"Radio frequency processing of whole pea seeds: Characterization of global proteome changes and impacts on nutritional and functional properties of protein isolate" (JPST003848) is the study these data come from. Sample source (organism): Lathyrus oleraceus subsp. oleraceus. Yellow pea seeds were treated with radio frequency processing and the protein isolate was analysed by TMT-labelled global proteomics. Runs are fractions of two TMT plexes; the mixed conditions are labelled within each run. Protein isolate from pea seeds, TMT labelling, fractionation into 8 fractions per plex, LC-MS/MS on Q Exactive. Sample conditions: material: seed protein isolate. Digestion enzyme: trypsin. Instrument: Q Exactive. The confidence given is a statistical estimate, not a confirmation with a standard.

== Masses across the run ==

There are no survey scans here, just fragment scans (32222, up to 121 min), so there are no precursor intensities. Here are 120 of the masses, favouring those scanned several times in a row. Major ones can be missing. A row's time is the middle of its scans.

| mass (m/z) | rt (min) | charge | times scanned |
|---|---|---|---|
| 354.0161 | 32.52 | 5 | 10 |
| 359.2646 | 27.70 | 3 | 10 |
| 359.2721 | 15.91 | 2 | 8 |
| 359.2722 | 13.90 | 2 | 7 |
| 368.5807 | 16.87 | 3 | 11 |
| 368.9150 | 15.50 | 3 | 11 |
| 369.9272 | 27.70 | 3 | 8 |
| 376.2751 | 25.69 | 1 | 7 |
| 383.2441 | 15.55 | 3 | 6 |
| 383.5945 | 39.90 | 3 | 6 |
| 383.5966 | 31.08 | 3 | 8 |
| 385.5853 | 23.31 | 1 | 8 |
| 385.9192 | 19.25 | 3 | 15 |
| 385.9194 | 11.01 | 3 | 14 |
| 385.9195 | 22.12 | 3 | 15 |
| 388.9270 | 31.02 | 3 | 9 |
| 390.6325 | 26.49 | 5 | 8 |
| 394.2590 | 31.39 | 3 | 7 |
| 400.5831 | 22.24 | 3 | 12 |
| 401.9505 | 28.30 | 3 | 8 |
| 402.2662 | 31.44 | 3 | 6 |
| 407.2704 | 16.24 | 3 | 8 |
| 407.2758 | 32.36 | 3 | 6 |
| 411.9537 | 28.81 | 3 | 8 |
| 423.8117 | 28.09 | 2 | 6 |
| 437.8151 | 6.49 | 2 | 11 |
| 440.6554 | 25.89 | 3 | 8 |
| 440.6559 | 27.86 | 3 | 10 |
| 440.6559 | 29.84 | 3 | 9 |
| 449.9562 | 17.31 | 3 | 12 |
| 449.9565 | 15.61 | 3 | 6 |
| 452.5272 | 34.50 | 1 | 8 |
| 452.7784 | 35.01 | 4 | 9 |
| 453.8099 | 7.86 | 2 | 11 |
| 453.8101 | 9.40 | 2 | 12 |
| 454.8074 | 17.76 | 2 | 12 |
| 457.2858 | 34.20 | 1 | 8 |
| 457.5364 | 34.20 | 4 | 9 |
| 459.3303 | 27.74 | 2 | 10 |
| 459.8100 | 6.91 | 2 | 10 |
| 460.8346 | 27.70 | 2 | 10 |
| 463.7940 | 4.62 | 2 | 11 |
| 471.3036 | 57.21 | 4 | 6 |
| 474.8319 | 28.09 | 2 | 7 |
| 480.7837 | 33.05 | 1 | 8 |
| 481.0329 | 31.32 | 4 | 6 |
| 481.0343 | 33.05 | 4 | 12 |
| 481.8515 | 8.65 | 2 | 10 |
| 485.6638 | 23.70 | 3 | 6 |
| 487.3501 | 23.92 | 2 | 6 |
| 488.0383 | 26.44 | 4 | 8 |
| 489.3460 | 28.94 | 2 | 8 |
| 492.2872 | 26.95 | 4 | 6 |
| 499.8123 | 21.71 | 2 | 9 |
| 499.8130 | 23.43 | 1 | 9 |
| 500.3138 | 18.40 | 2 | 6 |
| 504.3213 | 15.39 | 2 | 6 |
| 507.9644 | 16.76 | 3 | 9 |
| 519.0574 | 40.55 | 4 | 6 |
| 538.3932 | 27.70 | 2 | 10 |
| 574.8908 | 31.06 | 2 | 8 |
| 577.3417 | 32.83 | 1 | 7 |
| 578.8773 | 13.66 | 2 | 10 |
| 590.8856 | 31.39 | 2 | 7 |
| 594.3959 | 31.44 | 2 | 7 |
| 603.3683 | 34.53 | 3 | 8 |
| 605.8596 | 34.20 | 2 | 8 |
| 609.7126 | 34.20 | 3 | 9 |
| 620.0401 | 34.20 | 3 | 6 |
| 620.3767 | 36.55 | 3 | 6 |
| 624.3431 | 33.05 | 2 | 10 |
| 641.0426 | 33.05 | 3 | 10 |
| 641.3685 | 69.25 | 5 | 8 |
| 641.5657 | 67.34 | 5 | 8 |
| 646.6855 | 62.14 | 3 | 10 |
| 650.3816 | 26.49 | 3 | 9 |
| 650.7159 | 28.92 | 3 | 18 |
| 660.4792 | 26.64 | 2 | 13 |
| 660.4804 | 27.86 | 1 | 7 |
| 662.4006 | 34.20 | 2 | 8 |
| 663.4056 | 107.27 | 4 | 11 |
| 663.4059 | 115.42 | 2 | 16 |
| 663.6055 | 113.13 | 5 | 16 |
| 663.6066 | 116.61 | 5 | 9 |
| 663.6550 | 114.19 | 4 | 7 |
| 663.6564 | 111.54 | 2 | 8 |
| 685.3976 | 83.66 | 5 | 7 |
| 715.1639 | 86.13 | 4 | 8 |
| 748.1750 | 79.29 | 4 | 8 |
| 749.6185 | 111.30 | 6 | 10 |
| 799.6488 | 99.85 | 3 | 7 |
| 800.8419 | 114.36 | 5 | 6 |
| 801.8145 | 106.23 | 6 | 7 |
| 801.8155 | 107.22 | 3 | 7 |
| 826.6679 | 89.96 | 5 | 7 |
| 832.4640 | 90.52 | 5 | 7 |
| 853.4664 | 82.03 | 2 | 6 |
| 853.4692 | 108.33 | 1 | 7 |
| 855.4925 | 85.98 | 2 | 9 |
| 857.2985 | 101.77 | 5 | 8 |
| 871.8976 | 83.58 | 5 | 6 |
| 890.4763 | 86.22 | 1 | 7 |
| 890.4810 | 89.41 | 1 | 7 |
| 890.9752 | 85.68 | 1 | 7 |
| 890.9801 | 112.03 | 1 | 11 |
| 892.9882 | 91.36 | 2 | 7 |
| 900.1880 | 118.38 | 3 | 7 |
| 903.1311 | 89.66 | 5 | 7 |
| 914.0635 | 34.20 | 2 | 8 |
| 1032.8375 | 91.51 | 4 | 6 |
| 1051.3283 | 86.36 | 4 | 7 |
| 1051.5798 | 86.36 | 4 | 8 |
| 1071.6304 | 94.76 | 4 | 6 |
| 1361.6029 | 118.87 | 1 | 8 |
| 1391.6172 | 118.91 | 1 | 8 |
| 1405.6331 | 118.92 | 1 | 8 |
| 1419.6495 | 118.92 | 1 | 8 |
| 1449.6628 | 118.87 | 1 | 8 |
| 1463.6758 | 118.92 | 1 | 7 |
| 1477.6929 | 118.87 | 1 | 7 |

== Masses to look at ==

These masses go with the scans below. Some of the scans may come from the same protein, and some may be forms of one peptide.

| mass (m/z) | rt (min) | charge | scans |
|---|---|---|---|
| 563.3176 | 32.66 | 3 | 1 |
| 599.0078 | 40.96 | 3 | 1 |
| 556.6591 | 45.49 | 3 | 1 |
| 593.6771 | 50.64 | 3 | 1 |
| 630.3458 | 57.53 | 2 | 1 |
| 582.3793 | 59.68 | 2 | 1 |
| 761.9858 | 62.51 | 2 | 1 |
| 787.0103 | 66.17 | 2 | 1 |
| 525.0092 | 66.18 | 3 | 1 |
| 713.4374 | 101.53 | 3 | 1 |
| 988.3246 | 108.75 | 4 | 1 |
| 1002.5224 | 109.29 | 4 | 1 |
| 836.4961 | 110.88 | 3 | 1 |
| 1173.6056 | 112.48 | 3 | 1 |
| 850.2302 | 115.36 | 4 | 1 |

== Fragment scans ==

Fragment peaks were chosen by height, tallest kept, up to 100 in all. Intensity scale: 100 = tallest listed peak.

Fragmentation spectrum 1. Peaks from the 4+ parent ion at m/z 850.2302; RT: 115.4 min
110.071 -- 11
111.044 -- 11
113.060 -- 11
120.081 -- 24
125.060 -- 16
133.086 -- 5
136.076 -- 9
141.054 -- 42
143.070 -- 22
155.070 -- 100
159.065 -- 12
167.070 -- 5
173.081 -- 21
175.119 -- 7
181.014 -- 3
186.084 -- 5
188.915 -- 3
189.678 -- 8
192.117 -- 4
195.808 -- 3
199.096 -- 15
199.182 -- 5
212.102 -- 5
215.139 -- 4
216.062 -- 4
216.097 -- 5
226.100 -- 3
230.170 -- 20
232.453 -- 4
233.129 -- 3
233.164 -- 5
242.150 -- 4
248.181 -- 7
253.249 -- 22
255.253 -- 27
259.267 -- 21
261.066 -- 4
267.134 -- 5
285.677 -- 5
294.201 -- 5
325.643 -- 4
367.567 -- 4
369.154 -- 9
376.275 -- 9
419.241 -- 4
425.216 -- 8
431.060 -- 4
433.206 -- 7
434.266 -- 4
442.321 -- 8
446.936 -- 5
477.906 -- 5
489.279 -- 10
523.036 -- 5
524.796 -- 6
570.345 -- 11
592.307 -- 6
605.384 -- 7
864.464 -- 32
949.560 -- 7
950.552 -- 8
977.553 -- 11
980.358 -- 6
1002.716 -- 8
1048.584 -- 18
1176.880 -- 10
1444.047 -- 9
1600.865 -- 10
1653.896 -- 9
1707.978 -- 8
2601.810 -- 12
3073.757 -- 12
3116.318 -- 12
ID: [TMT6plex]-VIYGSDLALFLQTLSQIIEDPK[TMT6plex]DLTF (very likely)
Annotation: immonium F (120.08) | immonium Y (136.08) | cleaved tag (230.17) | y2 (267.13) | b2 (442.32) | b3 (605.38) | b6 (864.46) | y6 (949.56) | b7 (977.55) | b8 (1048.58)

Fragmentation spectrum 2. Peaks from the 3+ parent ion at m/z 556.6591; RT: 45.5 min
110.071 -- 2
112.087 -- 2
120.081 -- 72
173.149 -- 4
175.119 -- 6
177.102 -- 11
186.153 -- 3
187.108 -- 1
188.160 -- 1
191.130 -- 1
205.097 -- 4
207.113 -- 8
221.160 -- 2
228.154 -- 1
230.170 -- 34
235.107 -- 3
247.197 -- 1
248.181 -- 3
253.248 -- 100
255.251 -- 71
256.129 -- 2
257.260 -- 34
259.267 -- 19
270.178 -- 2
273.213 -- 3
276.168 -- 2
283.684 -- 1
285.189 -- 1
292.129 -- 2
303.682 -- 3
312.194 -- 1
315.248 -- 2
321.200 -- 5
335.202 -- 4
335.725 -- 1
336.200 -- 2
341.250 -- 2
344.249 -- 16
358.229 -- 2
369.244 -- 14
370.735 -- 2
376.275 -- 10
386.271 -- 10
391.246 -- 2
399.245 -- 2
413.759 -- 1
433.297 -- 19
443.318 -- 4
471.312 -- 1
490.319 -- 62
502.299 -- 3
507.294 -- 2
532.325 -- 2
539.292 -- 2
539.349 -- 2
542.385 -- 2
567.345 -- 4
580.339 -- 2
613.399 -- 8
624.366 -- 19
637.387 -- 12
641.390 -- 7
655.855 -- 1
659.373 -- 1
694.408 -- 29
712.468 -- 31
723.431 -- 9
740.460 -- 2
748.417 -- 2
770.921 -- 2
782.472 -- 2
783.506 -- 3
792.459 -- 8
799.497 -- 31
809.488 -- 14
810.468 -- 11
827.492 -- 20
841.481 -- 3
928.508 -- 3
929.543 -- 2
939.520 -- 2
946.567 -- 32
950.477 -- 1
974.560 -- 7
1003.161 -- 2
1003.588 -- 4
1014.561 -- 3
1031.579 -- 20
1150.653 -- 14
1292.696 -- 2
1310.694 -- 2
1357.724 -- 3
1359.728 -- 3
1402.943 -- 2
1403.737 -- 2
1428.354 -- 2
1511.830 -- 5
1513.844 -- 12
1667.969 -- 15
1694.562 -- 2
ID: [TMT6plex]-RPTGVSFGFGGK[TMT6plex] (near certain)
Annotation: immonium R-17 (112.09) | immonium F (120.08) | cleaved tag (230.17) | PTG internal (256.13) | b3-18(2+) (283.68) | SFG internal (292.13) | b4-18(2+) (312.19) | b4(2+) (321.20) | b5(2+) (370.74) | y1 (376.28) | b1 (386.27) | y2 (433.30) | y3 (490.32) | b8-18(2+) (507.29) | b3-17 (567.35) | a4 (613.40) | b4-17 (624.37) | y4 (637.39) | b4 (641.39) | y5 (694.41) | a5 (712.47) | b5-17 (723.43) | b5 (740.46) | a6 (799.50) | b6-18 (809.49) | b6-17 (810.47) | b6 (827.49) | y6 (841.48) | y7 (928.51) | a7 (946.57) | b7 (974.56) | a8 (1003.59) | b8-17 (1014.56) | b8 (1031.58) | b11 (1292.70) | parent (1667.97)

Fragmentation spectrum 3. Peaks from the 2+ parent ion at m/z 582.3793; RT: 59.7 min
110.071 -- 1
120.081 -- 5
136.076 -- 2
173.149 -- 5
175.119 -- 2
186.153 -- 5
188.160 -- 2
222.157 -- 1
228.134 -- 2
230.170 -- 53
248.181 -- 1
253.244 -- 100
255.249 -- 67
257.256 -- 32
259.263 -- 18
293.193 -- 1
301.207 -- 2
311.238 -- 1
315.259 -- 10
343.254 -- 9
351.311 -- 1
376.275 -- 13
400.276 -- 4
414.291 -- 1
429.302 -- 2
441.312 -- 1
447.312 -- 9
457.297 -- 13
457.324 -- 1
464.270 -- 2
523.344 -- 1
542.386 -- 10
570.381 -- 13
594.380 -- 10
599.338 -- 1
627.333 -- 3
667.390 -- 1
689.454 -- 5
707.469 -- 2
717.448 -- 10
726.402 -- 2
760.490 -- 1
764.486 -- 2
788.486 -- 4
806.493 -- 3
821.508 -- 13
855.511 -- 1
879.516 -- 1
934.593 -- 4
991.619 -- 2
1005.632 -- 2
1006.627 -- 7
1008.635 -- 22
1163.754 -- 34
ID: [TMT6plex]-LGGLFAK[TMT6plex] (near certain)
Annotation: immonium F (120.08) | GGL internal (228.13) | cleaved tag (230.17) | a1 (315.26) | b1 (343.25) | y1 (376.28) | b2 (400.28) | a3 (429.30) | y2 (447.31) | b3 (457.30) | a4 (542.39) | b4 (570.38) | y3 (594.38) | y4-18 (689.45) | y4 (707.47) | b5 (717.45) | a6 (760.49) | y5 (764.49) | b6 (788.49) | y6 (821.51) | parent (1163.75)

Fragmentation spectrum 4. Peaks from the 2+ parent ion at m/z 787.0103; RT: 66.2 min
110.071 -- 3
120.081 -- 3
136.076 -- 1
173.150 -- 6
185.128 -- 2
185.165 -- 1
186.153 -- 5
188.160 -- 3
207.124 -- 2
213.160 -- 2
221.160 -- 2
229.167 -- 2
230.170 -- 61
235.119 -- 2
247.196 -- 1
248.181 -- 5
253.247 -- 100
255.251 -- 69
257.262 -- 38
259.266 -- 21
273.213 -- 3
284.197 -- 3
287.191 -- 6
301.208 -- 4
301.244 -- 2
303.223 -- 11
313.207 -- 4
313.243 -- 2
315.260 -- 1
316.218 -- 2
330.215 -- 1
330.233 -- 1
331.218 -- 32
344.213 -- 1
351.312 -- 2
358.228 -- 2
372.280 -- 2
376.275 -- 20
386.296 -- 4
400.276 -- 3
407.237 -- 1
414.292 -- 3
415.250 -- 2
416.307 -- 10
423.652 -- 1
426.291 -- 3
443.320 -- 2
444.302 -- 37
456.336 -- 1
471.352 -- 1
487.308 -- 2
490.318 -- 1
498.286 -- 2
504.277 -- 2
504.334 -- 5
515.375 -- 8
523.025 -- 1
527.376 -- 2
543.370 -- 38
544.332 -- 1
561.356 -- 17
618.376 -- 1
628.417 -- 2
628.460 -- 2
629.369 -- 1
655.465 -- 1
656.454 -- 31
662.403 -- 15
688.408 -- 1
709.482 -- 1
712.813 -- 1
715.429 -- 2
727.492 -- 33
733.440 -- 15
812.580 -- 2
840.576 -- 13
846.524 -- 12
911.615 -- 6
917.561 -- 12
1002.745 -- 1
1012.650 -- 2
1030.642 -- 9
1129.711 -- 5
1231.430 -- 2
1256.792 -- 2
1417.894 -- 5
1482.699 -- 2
ID: [TMT6plex]-TIVLALATGQK[TMT6plex] (near certain)
Annotation: LA internal (185.13) | IV-28 internal (185.17) | IV internal (213.16) | cleaved tag (230.17) | VLA internal (284.20) | a1 (303.22) | b1 (331.22) | y1 (376.28) | y6-17(2+) (415.25) | a2 (416.31) | b2-18 (426.29) | b2 (444.30) | y2-17 (487.31) | y2 (504.33) | a3 (515.38) | b3 (543.37) | y3-17 (544.33) | y3 (561.36) | a4 (628.46) | b4 (656.45) | y4 (662.40) | b5-18 (709.48) | y5-18 (715.43) | b5 (727.49) | y5 (733.44) | a6 (812.58) | b6 (840.58) | y6 (846.52) | b7 (911.62) | y7 (917.56) | b8 (1012.65) | y8 (1030.64) | y9 (1129.71)

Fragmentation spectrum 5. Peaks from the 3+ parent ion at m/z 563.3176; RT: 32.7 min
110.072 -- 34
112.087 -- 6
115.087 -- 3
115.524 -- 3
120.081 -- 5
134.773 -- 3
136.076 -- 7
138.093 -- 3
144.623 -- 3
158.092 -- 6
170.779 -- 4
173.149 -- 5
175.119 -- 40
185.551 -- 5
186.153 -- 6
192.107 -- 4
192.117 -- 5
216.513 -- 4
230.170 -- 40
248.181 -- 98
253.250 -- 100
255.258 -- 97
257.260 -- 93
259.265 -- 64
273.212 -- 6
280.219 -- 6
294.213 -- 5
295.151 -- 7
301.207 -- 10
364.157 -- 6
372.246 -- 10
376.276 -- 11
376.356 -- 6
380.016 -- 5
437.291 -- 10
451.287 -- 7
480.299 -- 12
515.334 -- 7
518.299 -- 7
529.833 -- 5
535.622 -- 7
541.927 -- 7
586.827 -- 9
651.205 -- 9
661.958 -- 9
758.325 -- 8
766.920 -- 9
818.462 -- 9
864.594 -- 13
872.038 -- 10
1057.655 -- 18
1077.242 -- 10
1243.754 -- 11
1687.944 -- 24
ID: not identified

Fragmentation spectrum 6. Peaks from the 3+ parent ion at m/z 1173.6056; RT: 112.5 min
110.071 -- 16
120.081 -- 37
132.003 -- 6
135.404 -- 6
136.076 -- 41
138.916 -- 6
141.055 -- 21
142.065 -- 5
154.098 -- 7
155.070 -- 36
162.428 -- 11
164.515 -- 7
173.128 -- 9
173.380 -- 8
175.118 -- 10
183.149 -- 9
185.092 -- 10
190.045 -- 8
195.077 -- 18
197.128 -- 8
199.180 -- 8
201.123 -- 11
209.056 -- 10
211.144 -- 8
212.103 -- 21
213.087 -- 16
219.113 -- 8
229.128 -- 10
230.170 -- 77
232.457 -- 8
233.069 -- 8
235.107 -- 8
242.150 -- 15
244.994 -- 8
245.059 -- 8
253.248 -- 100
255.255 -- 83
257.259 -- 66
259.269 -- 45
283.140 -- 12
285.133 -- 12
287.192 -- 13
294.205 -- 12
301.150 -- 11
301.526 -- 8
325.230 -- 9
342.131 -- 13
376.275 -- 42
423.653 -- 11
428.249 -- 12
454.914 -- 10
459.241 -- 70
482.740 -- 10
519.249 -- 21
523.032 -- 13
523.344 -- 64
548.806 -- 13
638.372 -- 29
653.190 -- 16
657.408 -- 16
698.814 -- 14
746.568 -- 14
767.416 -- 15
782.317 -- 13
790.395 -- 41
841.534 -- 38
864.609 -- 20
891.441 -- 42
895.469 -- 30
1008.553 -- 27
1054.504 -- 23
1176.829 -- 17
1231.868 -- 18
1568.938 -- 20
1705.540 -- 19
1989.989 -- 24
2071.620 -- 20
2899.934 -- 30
ID: [TMT6plex]-NDPSFTYEETVQTAISALQSVLQEDFK[TMT6plex] (very likely)
Annotation: immonium F (120.08) | immonium Y (136.08) | cleaved tag (230.17) | QTA-18 internal (283.14) | QTA internal (301.15) | y1 (376.28) | LQSV internal (428.25) | b2 (459.24) | y2 (523.34) | y3 (638.37) | y4 (767.42) | b5 (790.40) | b6 (891.44) | y5 (895.47) | y6 (1008.55) | b7 (1054.50)

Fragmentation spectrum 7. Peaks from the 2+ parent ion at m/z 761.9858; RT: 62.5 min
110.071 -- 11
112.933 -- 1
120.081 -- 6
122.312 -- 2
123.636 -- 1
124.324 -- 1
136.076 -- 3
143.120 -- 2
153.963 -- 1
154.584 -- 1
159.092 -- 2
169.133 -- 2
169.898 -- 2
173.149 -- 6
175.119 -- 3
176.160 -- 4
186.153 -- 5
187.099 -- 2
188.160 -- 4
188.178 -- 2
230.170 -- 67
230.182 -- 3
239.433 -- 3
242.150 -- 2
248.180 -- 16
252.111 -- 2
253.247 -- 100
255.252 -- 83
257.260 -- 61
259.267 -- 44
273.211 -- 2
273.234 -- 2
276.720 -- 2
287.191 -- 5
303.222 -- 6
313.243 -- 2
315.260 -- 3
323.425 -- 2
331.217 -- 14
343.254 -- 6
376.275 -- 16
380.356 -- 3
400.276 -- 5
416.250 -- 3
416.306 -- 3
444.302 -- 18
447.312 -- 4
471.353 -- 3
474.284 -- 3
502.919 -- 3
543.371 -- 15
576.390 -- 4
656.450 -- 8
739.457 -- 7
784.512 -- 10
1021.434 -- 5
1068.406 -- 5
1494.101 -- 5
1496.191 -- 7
ID: [TMT6plex]-TLVLQYSIK[TMT6plex] (near certain)
Annotation: immonium Y (136.08) | cleaved tag (230.17) | a1 (303.22) | b1 (331.22) | y1 (376.28) | a2 (416.31) | b2 (444.30) | b3 (543.37) | y3 (576.39) | b4 (656.45) | y4 (739.46) | b5 (784.51)

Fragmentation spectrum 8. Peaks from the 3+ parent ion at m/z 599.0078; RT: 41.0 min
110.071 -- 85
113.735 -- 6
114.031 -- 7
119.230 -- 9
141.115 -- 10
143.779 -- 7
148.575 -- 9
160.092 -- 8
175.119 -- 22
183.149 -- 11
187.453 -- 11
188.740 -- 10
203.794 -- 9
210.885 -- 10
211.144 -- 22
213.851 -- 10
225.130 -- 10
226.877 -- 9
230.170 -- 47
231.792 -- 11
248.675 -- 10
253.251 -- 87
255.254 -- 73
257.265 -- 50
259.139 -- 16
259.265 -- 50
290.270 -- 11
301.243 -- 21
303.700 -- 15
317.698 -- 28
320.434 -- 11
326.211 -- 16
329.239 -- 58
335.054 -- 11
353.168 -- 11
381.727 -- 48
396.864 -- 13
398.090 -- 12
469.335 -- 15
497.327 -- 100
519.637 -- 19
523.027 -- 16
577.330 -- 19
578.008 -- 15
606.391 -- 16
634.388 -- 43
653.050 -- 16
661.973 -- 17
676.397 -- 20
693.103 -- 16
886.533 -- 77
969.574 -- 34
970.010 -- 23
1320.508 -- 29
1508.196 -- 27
ID: [TMT6plex]-VPAHQM[Oxidation]PIVSTLTR (near certain)
Annotation: immonium H (110.07) | y1 (175.12) | PI-28 internal (183.15) | PI internal (211.14) | cleaved tag (230.17) | y2-17 (259.14) | a1 (301.24) | b4(2+) (317.70) | b1 (329.24) | b5(2+) (381.73) | a3 (469.34) | b3 (497.33) | y5 (577.33) | a4 (606.39) | b4 (634.39) | y6 (676.40) | y8 (886.53) | y9-64 (969.57)

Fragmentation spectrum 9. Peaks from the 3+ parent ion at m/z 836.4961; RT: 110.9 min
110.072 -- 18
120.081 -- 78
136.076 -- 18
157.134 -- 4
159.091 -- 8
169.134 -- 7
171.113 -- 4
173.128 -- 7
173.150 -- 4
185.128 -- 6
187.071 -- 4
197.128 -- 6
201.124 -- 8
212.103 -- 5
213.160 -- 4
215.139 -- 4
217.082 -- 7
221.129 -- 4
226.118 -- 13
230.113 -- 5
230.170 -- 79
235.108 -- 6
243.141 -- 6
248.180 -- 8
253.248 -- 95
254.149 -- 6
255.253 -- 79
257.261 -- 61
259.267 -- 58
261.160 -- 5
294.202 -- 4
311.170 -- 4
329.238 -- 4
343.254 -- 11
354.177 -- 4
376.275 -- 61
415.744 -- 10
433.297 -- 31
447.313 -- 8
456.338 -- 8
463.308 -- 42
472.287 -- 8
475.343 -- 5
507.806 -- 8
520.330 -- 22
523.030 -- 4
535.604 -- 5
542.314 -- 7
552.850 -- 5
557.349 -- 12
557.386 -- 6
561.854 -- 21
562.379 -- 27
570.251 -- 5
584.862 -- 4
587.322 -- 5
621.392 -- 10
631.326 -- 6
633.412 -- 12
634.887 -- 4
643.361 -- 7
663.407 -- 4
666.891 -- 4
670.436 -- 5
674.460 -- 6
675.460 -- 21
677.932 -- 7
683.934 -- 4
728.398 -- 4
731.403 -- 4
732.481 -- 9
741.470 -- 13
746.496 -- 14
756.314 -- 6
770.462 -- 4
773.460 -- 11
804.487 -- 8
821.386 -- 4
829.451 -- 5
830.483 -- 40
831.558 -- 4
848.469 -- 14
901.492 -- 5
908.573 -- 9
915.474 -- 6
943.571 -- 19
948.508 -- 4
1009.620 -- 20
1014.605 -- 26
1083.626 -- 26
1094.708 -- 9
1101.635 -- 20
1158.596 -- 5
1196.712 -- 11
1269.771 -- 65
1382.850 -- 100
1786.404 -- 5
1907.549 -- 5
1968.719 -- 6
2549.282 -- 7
ID: [TMT6plex]-LITSEGLASITDFALAIVSK[TMT6plex] (near certain)
Annotation: immonium F (120.08) | cleaved tag (230.17) | b1 (343.25) | y1 (376.28) | b2 (456.34) | y2 (463.31) | b3 (557.39) | y3 (562.38) | y4 (675.46) | y5 (746.50) | b5 (773.46) | b6 (830.48) | b7 (943.57) | b8 (1014.61) | b9-18 (1083.63) | b9 (1101.64) | b10-18 (1196.71)

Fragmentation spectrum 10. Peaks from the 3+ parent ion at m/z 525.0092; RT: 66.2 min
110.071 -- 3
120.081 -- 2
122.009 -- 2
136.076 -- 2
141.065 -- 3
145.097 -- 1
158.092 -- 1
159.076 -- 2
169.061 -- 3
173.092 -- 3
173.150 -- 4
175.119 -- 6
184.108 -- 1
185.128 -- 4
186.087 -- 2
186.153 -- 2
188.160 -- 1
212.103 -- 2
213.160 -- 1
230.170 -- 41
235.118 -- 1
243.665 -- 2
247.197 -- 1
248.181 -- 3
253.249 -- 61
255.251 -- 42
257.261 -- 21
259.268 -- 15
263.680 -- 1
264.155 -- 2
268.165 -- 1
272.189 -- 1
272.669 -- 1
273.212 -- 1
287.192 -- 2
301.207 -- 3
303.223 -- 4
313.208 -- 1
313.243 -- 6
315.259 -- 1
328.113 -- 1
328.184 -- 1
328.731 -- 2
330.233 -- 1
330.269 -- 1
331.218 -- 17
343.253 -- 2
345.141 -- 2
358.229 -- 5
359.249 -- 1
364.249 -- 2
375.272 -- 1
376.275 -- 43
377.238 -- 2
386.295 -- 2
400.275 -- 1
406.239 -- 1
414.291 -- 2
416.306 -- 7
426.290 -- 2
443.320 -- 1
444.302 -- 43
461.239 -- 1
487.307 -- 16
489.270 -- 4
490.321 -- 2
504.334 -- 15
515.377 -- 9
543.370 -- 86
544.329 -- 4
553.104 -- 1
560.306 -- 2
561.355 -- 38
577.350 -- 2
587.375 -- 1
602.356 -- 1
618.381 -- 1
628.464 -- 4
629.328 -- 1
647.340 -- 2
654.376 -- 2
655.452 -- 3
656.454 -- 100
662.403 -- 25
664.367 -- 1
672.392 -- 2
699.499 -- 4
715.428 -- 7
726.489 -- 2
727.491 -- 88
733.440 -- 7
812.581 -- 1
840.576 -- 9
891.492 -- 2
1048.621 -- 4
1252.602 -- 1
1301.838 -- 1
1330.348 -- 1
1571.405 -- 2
Same neutral mass as scan 4, at another charge and at about the same time. Shared peaks include scan 4's b4, b5, b6, y1, y2, y3, y4 and y5.
ID: [TMT6plex]-TIVLALATGQK[TMT6plex] (near certain)
Annotation: TG-18 internal (141.07) | AT-28 internal (145.10) | GQ-28 internal (158.09) | TG internal (159.08) | AT internal (173.09) | LA internal (185.13) | GQ internal (186.09) | IV internal (213.16) | cleaved tag (230.17) | y3-17(2+) (272.67) | a1 (303.22) | b1 (331.22) | y1-17 (359.25) | y1 (376.28) | a2 (416.31) | b2-18 (426.29) | b2 (444.30) | y2-17 (487.31) | y2 (504.33) | a3 (515.38) | b3 (543.37) | y3-17 (544.33) | y3 (561.36) | b4 (656.45) | y4 (662.40) | a5 (699.50) | y5-18 (715.43) | b5 (727.49) | y5 (733.44) | a6 (812.58) | b6 (840.58)

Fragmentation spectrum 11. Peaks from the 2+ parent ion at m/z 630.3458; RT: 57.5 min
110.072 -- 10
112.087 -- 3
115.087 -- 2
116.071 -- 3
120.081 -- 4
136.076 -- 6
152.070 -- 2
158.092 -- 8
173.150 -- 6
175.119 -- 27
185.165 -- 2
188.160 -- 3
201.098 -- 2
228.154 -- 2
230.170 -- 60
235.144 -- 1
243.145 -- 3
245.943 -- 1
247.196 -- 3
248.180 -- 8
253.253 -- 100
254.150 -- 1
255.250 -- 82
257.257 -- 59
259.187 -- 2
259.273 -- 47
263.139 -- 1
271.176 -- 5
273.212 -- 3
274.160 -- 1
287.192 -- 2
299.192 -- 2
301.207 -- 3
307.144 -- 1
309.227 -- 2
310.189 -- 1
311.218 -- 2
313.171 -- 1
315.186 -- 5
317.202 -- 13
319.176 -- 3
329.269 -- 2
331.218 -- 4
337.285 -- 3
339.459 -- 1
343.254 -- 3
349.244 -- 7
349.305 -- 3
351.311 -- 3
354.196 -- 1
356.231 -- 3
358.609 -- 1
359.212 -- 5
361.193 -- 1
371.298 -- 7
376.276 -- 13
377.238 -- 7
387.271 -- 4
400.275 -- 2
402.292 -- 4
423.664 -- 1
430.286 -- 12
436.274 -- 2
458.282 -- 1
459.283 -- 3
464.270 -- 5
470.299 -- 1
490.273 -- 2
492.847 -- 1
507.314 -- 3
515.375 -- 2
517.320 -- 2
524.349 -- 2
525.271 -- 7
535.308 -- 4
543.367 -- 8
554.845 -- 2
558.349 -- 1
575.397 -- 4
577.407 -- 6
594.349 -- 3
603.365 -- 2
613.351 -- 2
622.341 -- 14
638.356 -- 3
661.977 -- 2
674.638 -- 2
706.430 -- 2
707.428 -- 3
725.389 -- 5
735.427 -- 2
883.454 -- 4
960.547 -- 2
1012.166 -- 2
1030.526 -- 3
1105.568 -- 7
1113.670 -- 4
ID: [+229.1629]-FSASLC[+45.9877]K[+229.1629] (likely)
Annotation: immonium F (120.08) | cleaved tag (230.17) | a1 (349.24) | y4-18(2+) (354.20) | y1 (376.28) | b1 (377.24) | a2 (436.27) | b2 (464.27) | a3 (507.31) | y2 (525.27) | b3 (535.31) | a4 (594.35) | b4 (622.34) | y3 (638.36) | a5 (707.43) | y4 (725.39) | b5 (735.43) | y6 (883.45)

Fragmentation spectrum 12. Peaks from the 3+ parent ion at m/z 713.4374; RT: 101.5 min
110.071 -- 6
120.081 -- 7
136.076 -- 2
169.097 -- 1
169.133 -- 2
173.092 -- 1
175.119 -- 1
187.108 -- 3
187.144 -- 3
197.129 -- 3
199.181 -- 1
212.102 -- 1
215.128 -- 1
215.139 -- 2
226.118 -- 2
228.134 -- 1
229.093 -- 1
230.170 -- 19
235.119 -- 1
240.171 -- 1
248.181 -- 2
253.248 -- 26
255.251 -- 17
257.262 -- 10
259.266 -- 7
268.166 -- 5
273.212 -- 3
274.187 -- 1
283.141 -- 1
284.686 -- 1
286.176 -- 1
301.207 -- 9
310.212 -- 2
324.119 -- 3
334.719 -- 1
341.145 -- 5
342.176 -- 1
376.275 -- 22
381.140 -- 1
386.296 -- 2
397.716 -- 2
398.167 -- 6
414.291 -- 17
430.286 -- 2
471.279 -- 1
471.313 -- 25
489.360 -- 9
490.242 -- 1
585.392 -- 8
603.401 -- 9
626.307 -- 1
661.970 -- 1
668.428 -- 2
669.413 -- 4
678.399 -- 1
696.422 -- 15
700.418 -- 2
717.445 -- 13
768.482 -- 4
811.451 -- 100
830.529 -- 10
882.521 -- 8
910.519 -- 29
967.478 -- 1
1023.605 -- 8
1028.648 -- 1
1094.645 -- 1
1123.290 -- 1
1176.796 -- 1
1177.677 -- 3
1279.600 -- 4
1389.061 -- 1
ID: [TMT6plex]-AIGPQDVLATLLNNLK[TMT6plex] (near certain)
Annotation: AT internal (173.09) | TL-28 internal (187.14) | TL-18 internal (197.13) | TL internal (215.14) | PQ internal (226.12) | LN internal (228.13) | NN internal (229.09) | cleaved tag (230.17) | IGP internal (268.17) | a1 (273.21) | GPQ internal (283.14) | LAT internal (286.18) | b1 (301.21) | PQD internal (341.15) | LNN internal (342.18) | y1 (376.28) | a2 (386.30) | GPQD internal (398.17) | b2 (414.29) | b3 (471.31) | y2 (489.36) | y3-18 (585.39) | y3 (603.40) | a5 (668.43) | b5 (696.42) | y4-17 (700.42) | y4 (717.45) | b6 (811.45) | y5 (830.53) | a7 (882.52) | b7 (910.52) | b8 (1023.61) | b9 (1094.65) | b10-18 (1177.68)

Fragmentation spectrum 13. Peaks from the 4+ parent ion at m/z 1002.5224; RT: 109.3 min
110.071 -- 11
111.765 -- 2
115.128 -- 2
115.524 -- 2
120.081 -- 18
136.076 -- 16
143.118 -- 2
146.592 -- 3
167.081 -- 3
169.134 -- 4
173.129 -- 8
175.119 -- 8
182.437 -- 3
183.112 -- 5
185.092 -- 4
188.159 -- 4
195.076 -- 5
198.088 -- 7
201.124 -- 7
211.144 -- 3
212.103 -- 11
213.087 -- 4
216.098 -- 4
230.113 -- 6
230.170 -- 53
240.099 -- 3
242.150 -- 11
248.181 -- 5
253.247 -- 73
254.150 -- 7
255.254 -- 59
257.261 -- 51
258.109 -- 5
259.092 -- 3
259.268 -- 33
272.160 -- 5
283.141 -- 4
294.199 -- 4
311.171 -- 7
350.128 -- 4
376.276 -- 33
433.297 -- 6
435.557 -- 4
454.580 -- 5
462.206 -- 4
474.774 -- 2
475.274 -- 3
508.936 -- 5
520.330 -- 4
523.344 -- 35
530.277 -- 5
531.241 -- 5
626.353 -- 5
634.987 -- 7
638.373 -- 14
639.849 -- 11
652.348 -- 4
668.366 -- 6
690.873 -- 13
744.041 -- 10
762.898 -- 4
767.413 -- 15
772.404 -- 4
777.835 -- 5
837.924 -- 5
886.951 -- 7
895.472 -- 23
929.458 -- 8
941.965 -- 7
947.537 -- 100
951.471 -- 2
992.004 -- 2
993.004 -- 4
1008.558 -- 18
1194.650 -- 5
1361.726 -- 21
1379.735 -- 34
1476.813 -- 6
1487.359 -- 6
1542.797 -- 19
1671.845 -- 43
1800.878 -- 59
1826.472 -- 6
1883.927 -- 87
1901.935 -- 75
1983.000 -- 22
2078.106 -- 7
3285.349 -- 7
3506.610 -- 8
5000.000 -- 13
Compared with scan 6, this peptide measures about 488.27 Da heavier. The peaks in common include scan 6's y1, y2, y3, y4, y5 and y6. Moved by the same mass: scan 6's b6 to 1379.74 (b8 here), b7 to 1542.80 (b9 here).
ID: [TMT6plex]-MK[TMT6plex]NDPSFTYEETVQTAISALQSVLQEDFK[TMT6plex] (very likely)
Annotation: immonium F (120.08) | immonium Y (136.08) | PS-18 internal (167.08) | TV-28 internal (173.13) | TV-18 internal (183.11) | PS internal (185.09) | QS-18 internal (198.09) | TV internal (201.12) | QT-18 internal (212.10) | DP internal (213.09) | QS internal (216.10) | QT internal (230.11) | cleaved tag (230.17) | QE-18 internal (240.10) | LQ internal (242.15) | AIS-18 internal (254.15) | QE internal (258.11) | EE internal (259.09) | AIS internal (272.16) | y1 (376.28) | y2 (523.34) | y3 (638.37) | b7(2+) (639.85) | b9-18(2+) (762.90) | y4 (767.41) | y5 (895.47) | b4 (947.54) | b12(2+) (951.47) | b13-18(2+) (992.00) | y6 (1008.56) | y8 (1194.65) | b8-18 (1361.73) | b8 (1379.74) | b9 (1542.80) | b10 (1671.85) | b11 (1800.88) | b12-18 (1883.93) | b12 (1901.94) | b13-18 (1983.00)

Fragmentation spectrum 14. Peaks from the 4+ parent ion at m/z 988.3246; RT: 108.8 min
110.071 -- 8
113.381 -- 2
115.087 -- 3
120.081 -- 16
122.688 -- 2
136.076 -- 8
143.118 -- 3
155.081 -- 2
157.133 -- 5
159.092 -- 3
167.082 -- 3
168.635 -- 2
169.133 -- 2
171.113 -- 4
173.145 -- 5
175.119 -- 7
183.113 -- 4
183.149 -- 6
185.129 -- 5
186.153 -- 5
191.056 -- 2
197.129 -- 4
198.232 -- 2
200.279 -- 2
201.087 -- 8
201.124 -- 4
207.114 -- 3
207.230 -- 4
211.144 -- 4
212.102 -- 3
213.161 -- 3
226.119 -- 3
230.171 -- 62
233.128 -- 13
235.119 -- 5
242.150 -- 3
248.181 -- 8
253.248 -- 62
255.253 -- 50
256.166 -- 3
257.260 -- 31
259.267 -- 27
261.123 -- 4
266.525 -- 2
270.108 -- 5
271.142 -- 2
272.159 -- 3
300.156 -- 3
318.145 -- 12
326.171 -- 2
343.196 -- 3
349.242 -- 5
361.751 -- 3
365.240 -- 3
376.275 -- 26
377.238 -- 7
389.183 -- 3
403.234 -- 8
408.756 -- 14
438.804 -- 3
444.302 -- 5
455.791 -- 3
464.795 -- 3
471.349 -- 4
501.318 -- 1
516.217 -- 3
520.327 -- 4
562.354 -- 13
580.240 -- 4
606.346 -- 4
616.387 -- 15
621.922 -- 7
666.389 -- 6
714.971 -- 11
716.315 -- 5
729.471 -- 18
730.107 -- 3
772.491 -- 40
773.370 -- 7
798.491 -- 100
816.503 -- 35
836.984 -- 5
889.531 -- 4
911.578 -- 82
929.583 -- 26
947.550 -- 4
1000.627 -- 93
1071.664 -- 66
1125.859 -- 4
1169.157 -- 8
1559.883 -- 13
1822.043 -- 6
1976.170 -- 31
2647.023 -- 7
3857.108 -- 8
ID: [TMT6plex]-TITALSLAALAEASAPYGIESFDSVLK[TMT6plex]PLWK[TMT6plex] (very likely)
Annotation: immonium F (120.08) | immonium Y (136.08) | GI-28 internal (143.12) | AL-28 internal (157.13) | immonium W (159.09) | GI internal (171.11) | LS-18 internal (183.11) | PL-28 internal (183.15) | AL internal (185.13) | AE internal (201.09) | LS internal (201.12) | PL internal (211.14) | VL internal (213.16) | cleaved tag (230.17) | PY-28 internal (233.13) | LAA internal (256.17) | PY internal (261.12) | ALS internal (272.16) | GIE internal (300.16) | PYG internal (318.15) | SLAA internal (343.20) | y1 (376.28) | APYG internal (389.18) | b2 (444.30) | LK[TMT6plex] internal (471.35) | y2 (562.35) | b4 (616.39) | y6(2+) (621.92) | y8(2+) (714.97) | b5 (729.47) | y4 (772.49) | b6-18 (798.49) | b6 (816.50) | y11(2+) (889.53) | b7-18 (911.58) | b7 (929.58) | b8 (1000.63) | b9 (1071.66) | y16(2+) (1169.16)

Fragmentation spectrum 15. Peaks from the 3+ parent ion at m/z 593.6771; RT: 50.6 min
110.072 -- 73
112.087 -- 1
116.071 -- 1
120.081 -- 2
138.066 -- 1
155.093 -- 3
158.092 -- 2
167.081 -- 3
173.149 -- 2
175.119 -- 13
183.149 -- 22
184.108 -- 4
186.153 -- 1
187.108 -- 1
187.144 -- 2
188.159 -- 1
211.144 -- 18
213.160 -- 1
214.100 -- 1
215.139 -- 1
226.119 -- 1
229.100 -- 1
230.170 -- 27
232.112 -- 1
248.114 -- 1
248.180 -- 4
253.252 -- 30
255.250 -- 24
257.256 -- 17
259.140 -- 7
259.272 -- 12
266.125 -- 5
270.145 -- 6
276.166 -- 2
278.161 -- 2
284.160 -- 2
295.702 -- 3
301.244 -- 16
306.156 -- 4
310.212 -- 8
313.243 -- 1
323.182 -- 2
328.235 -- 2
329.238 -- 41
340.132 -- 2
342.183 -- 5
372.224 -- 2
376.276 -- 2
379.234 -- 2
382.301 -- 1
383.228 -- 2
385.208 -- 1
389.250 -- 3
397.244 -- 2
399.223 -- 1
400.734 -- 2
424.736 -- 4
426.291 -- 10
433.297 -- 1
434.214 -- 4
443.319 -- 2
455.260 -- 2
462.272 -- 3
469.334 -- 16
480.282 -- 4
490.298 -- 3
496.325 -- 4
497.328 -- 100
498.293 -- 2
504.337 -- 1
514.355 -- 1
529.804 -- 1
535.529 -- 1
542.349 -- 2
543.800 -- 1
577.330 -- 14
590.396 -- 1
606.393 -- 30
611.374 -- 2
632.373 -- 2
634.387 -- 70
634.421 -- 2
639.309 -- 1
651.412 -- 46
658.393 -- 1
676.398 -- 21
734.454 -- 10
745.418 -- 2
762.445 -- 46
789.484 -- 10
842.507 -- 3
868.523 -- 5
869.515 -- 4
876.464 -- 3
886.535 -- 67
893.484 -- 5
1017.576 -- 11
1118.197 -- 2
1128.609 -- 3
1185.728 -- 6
Compared with scan 8, this peptide measures about 15.99 Da lighter. The peaks in common include that scan's b1, b3, b4, y1, y5, y6 and y8.
ID: [TMT6plex]-VPAHQMPIVSTLTR (near certain)
Annotation: immonium H (110.07) | immonium R-17 (112.09) | y1-17 (158.09) | y1 (175.12) | PI-28 internal (183.15) | VS internal (187.11) | TL-28 internal (187.14) | PI internal (211.14) | IV internal (213.16) | TL internal (215.14) | MP internal (229.10) | cleaved tag (230.17) | y2-17 (259.14) | HQ internal (266.13) | y2 (276.17) | a1 (301.24) | PAH internal (306.16) | PIV internal (310.21) | b1 (329.24) | MPI internal (342.18) | y3-17 (372.22) | y3 (389.25) | PIVS internal (397.24) | b2 (426.29) | PAHQ internal (434.21) | a3 (469.33) | y4 (490.30) | b3 (497.33) | PIVST internal (498.29) | b8-17(2+) (543.80) | y5 (577.33) | a4 (606.39) | PIVSTL internal (611.37) | b4 (634.39) | y6-18 (658.39) | y6 (676.40) | a5 (734.45) | b5-17 (745.42) | b5 (762.45) | y7 (789.48) | y8-18 (868.52) | y8-17 (869.52) | b6-17 (876.46) | y8 (886.54) | b6 (893.48) | y9 (1017.58) | y10-17 (1128.61)

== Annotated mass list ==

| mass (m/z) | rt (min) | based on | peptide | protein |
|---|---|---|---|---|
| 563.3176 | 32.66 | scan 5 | unassigned | - |
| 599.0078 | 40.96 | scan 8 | [TMT6plex]-VPAHQM[Oxidation]PIVSTLTR | Protein transport protein Sec31B (A0A9D4ZXQ5) |
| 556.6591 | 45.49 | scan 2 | [TMT6plex]-RPTGVSFGFGGK[TMT6plex] | Protein transport protein Sec31B (A0A9D4ZXQ5) |
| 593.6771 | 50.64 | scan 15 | [TMT6plex]-VPAHQMPIVSTLTR | Protein transport protein Sec31B (A0A9D4ZXQ5) |
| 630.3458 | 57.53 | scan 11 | [+229.1629]-FSASLC[+45.9877]K[+229.1629] (uncertain) | Protein transport protein Sec31B (A0A9D4ZXQ5), if the peptide is right |
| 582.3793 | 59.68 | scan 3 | [TMT6plex]-LGGLFAK[TMT6plex] | Protein transport protein Sec31B (A0A9D4ZXQ5) |
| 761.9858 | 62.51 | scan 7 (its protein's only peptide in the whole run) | [TMT6plex]-TLVLQYSIK[TMT6plex] | Calreticulin (A0A9D4VVH6) (rests on one peptide) |
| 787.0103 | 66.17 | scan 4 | [TMT6plex]-TIVLALATGQK[TMT6plex] | Protein transport protein Sec31B (A0A9D4ZXQ5) |
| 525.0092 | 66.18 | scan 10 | [TMT6plex]-TIVLALATGQK[TMT6plex] | Protein transport protein Sec31B (A0A9D4ZXQ5) |
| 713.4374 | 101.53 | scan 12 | [TMT6plex]-AIGPQDVLATLLNNLK[TMT6plex] | Splicing factor 3B subunit 1 (A0A9D5BRL5) |
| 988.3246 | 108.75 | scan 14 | [TMT6plex]-TITALSLAALAEASAPYGIESFDSVLK[TMT6plex]PLWK[TMT6plex] | Splicing factor 3B subunit 1 (A0A9D5BRL5) |
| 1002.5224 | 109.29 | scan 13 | [TMT6plex]-MK[TMT6plex]NDPSFTYEETVQTAISALQSVLQEDFK[TMT6plex] | Proteasome subunit alpha type (A0A9D5BKT1) |
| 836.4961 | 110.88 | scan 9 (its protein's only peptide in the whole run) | [TMT6plex]-LITSEGLASITDFALAIVSK[TMT6plex] | Protein DJ-1 C (A0A9D4VNJ2) (rests on one peptide) |
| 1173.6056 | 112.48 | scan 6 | [TMT6plex]-NDPSFTYEETVQTAISALQSVLQEDFK[TMT6plex] | Proteasome subunit alpha type (A0A9D5BKT1) |
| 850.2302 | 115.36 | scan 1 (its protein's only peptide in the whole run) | [TMT6plex]-VIYGSDLALFLQTLSQIIEDPK[TMT6plex]DLTF | Dihydrolipoamide acetyltransferase component of pyruvate dehydrogenase complex (A0A9D5A927) (rests on one peptide) |

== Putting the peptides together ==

- Scans 2, 3, 4, 8, 10 and 15: 4 peptides of Protein transport protein Sec31B (KIW84_075147, A0A9D4ZXQ5). These scans cover residues 362-373, 714-724, 1008-1021 and 1050-1056 of its 1120 residues. Scan 11 may belong here too.
- Scans 6 and 13: 2 peptides of Proteasome subunit alpha type (KIW84_013565, A0A9D5BKT1). These scans cover residues 183-211 of its 246 residues.
- Scans 12 and 14: 2 peptides of Splicing factor 3B subunit 1 (KIW84_015707, A0A9D5BRL5). These scans cover residues 659-689 and 1044-1059 of its 1261 residues.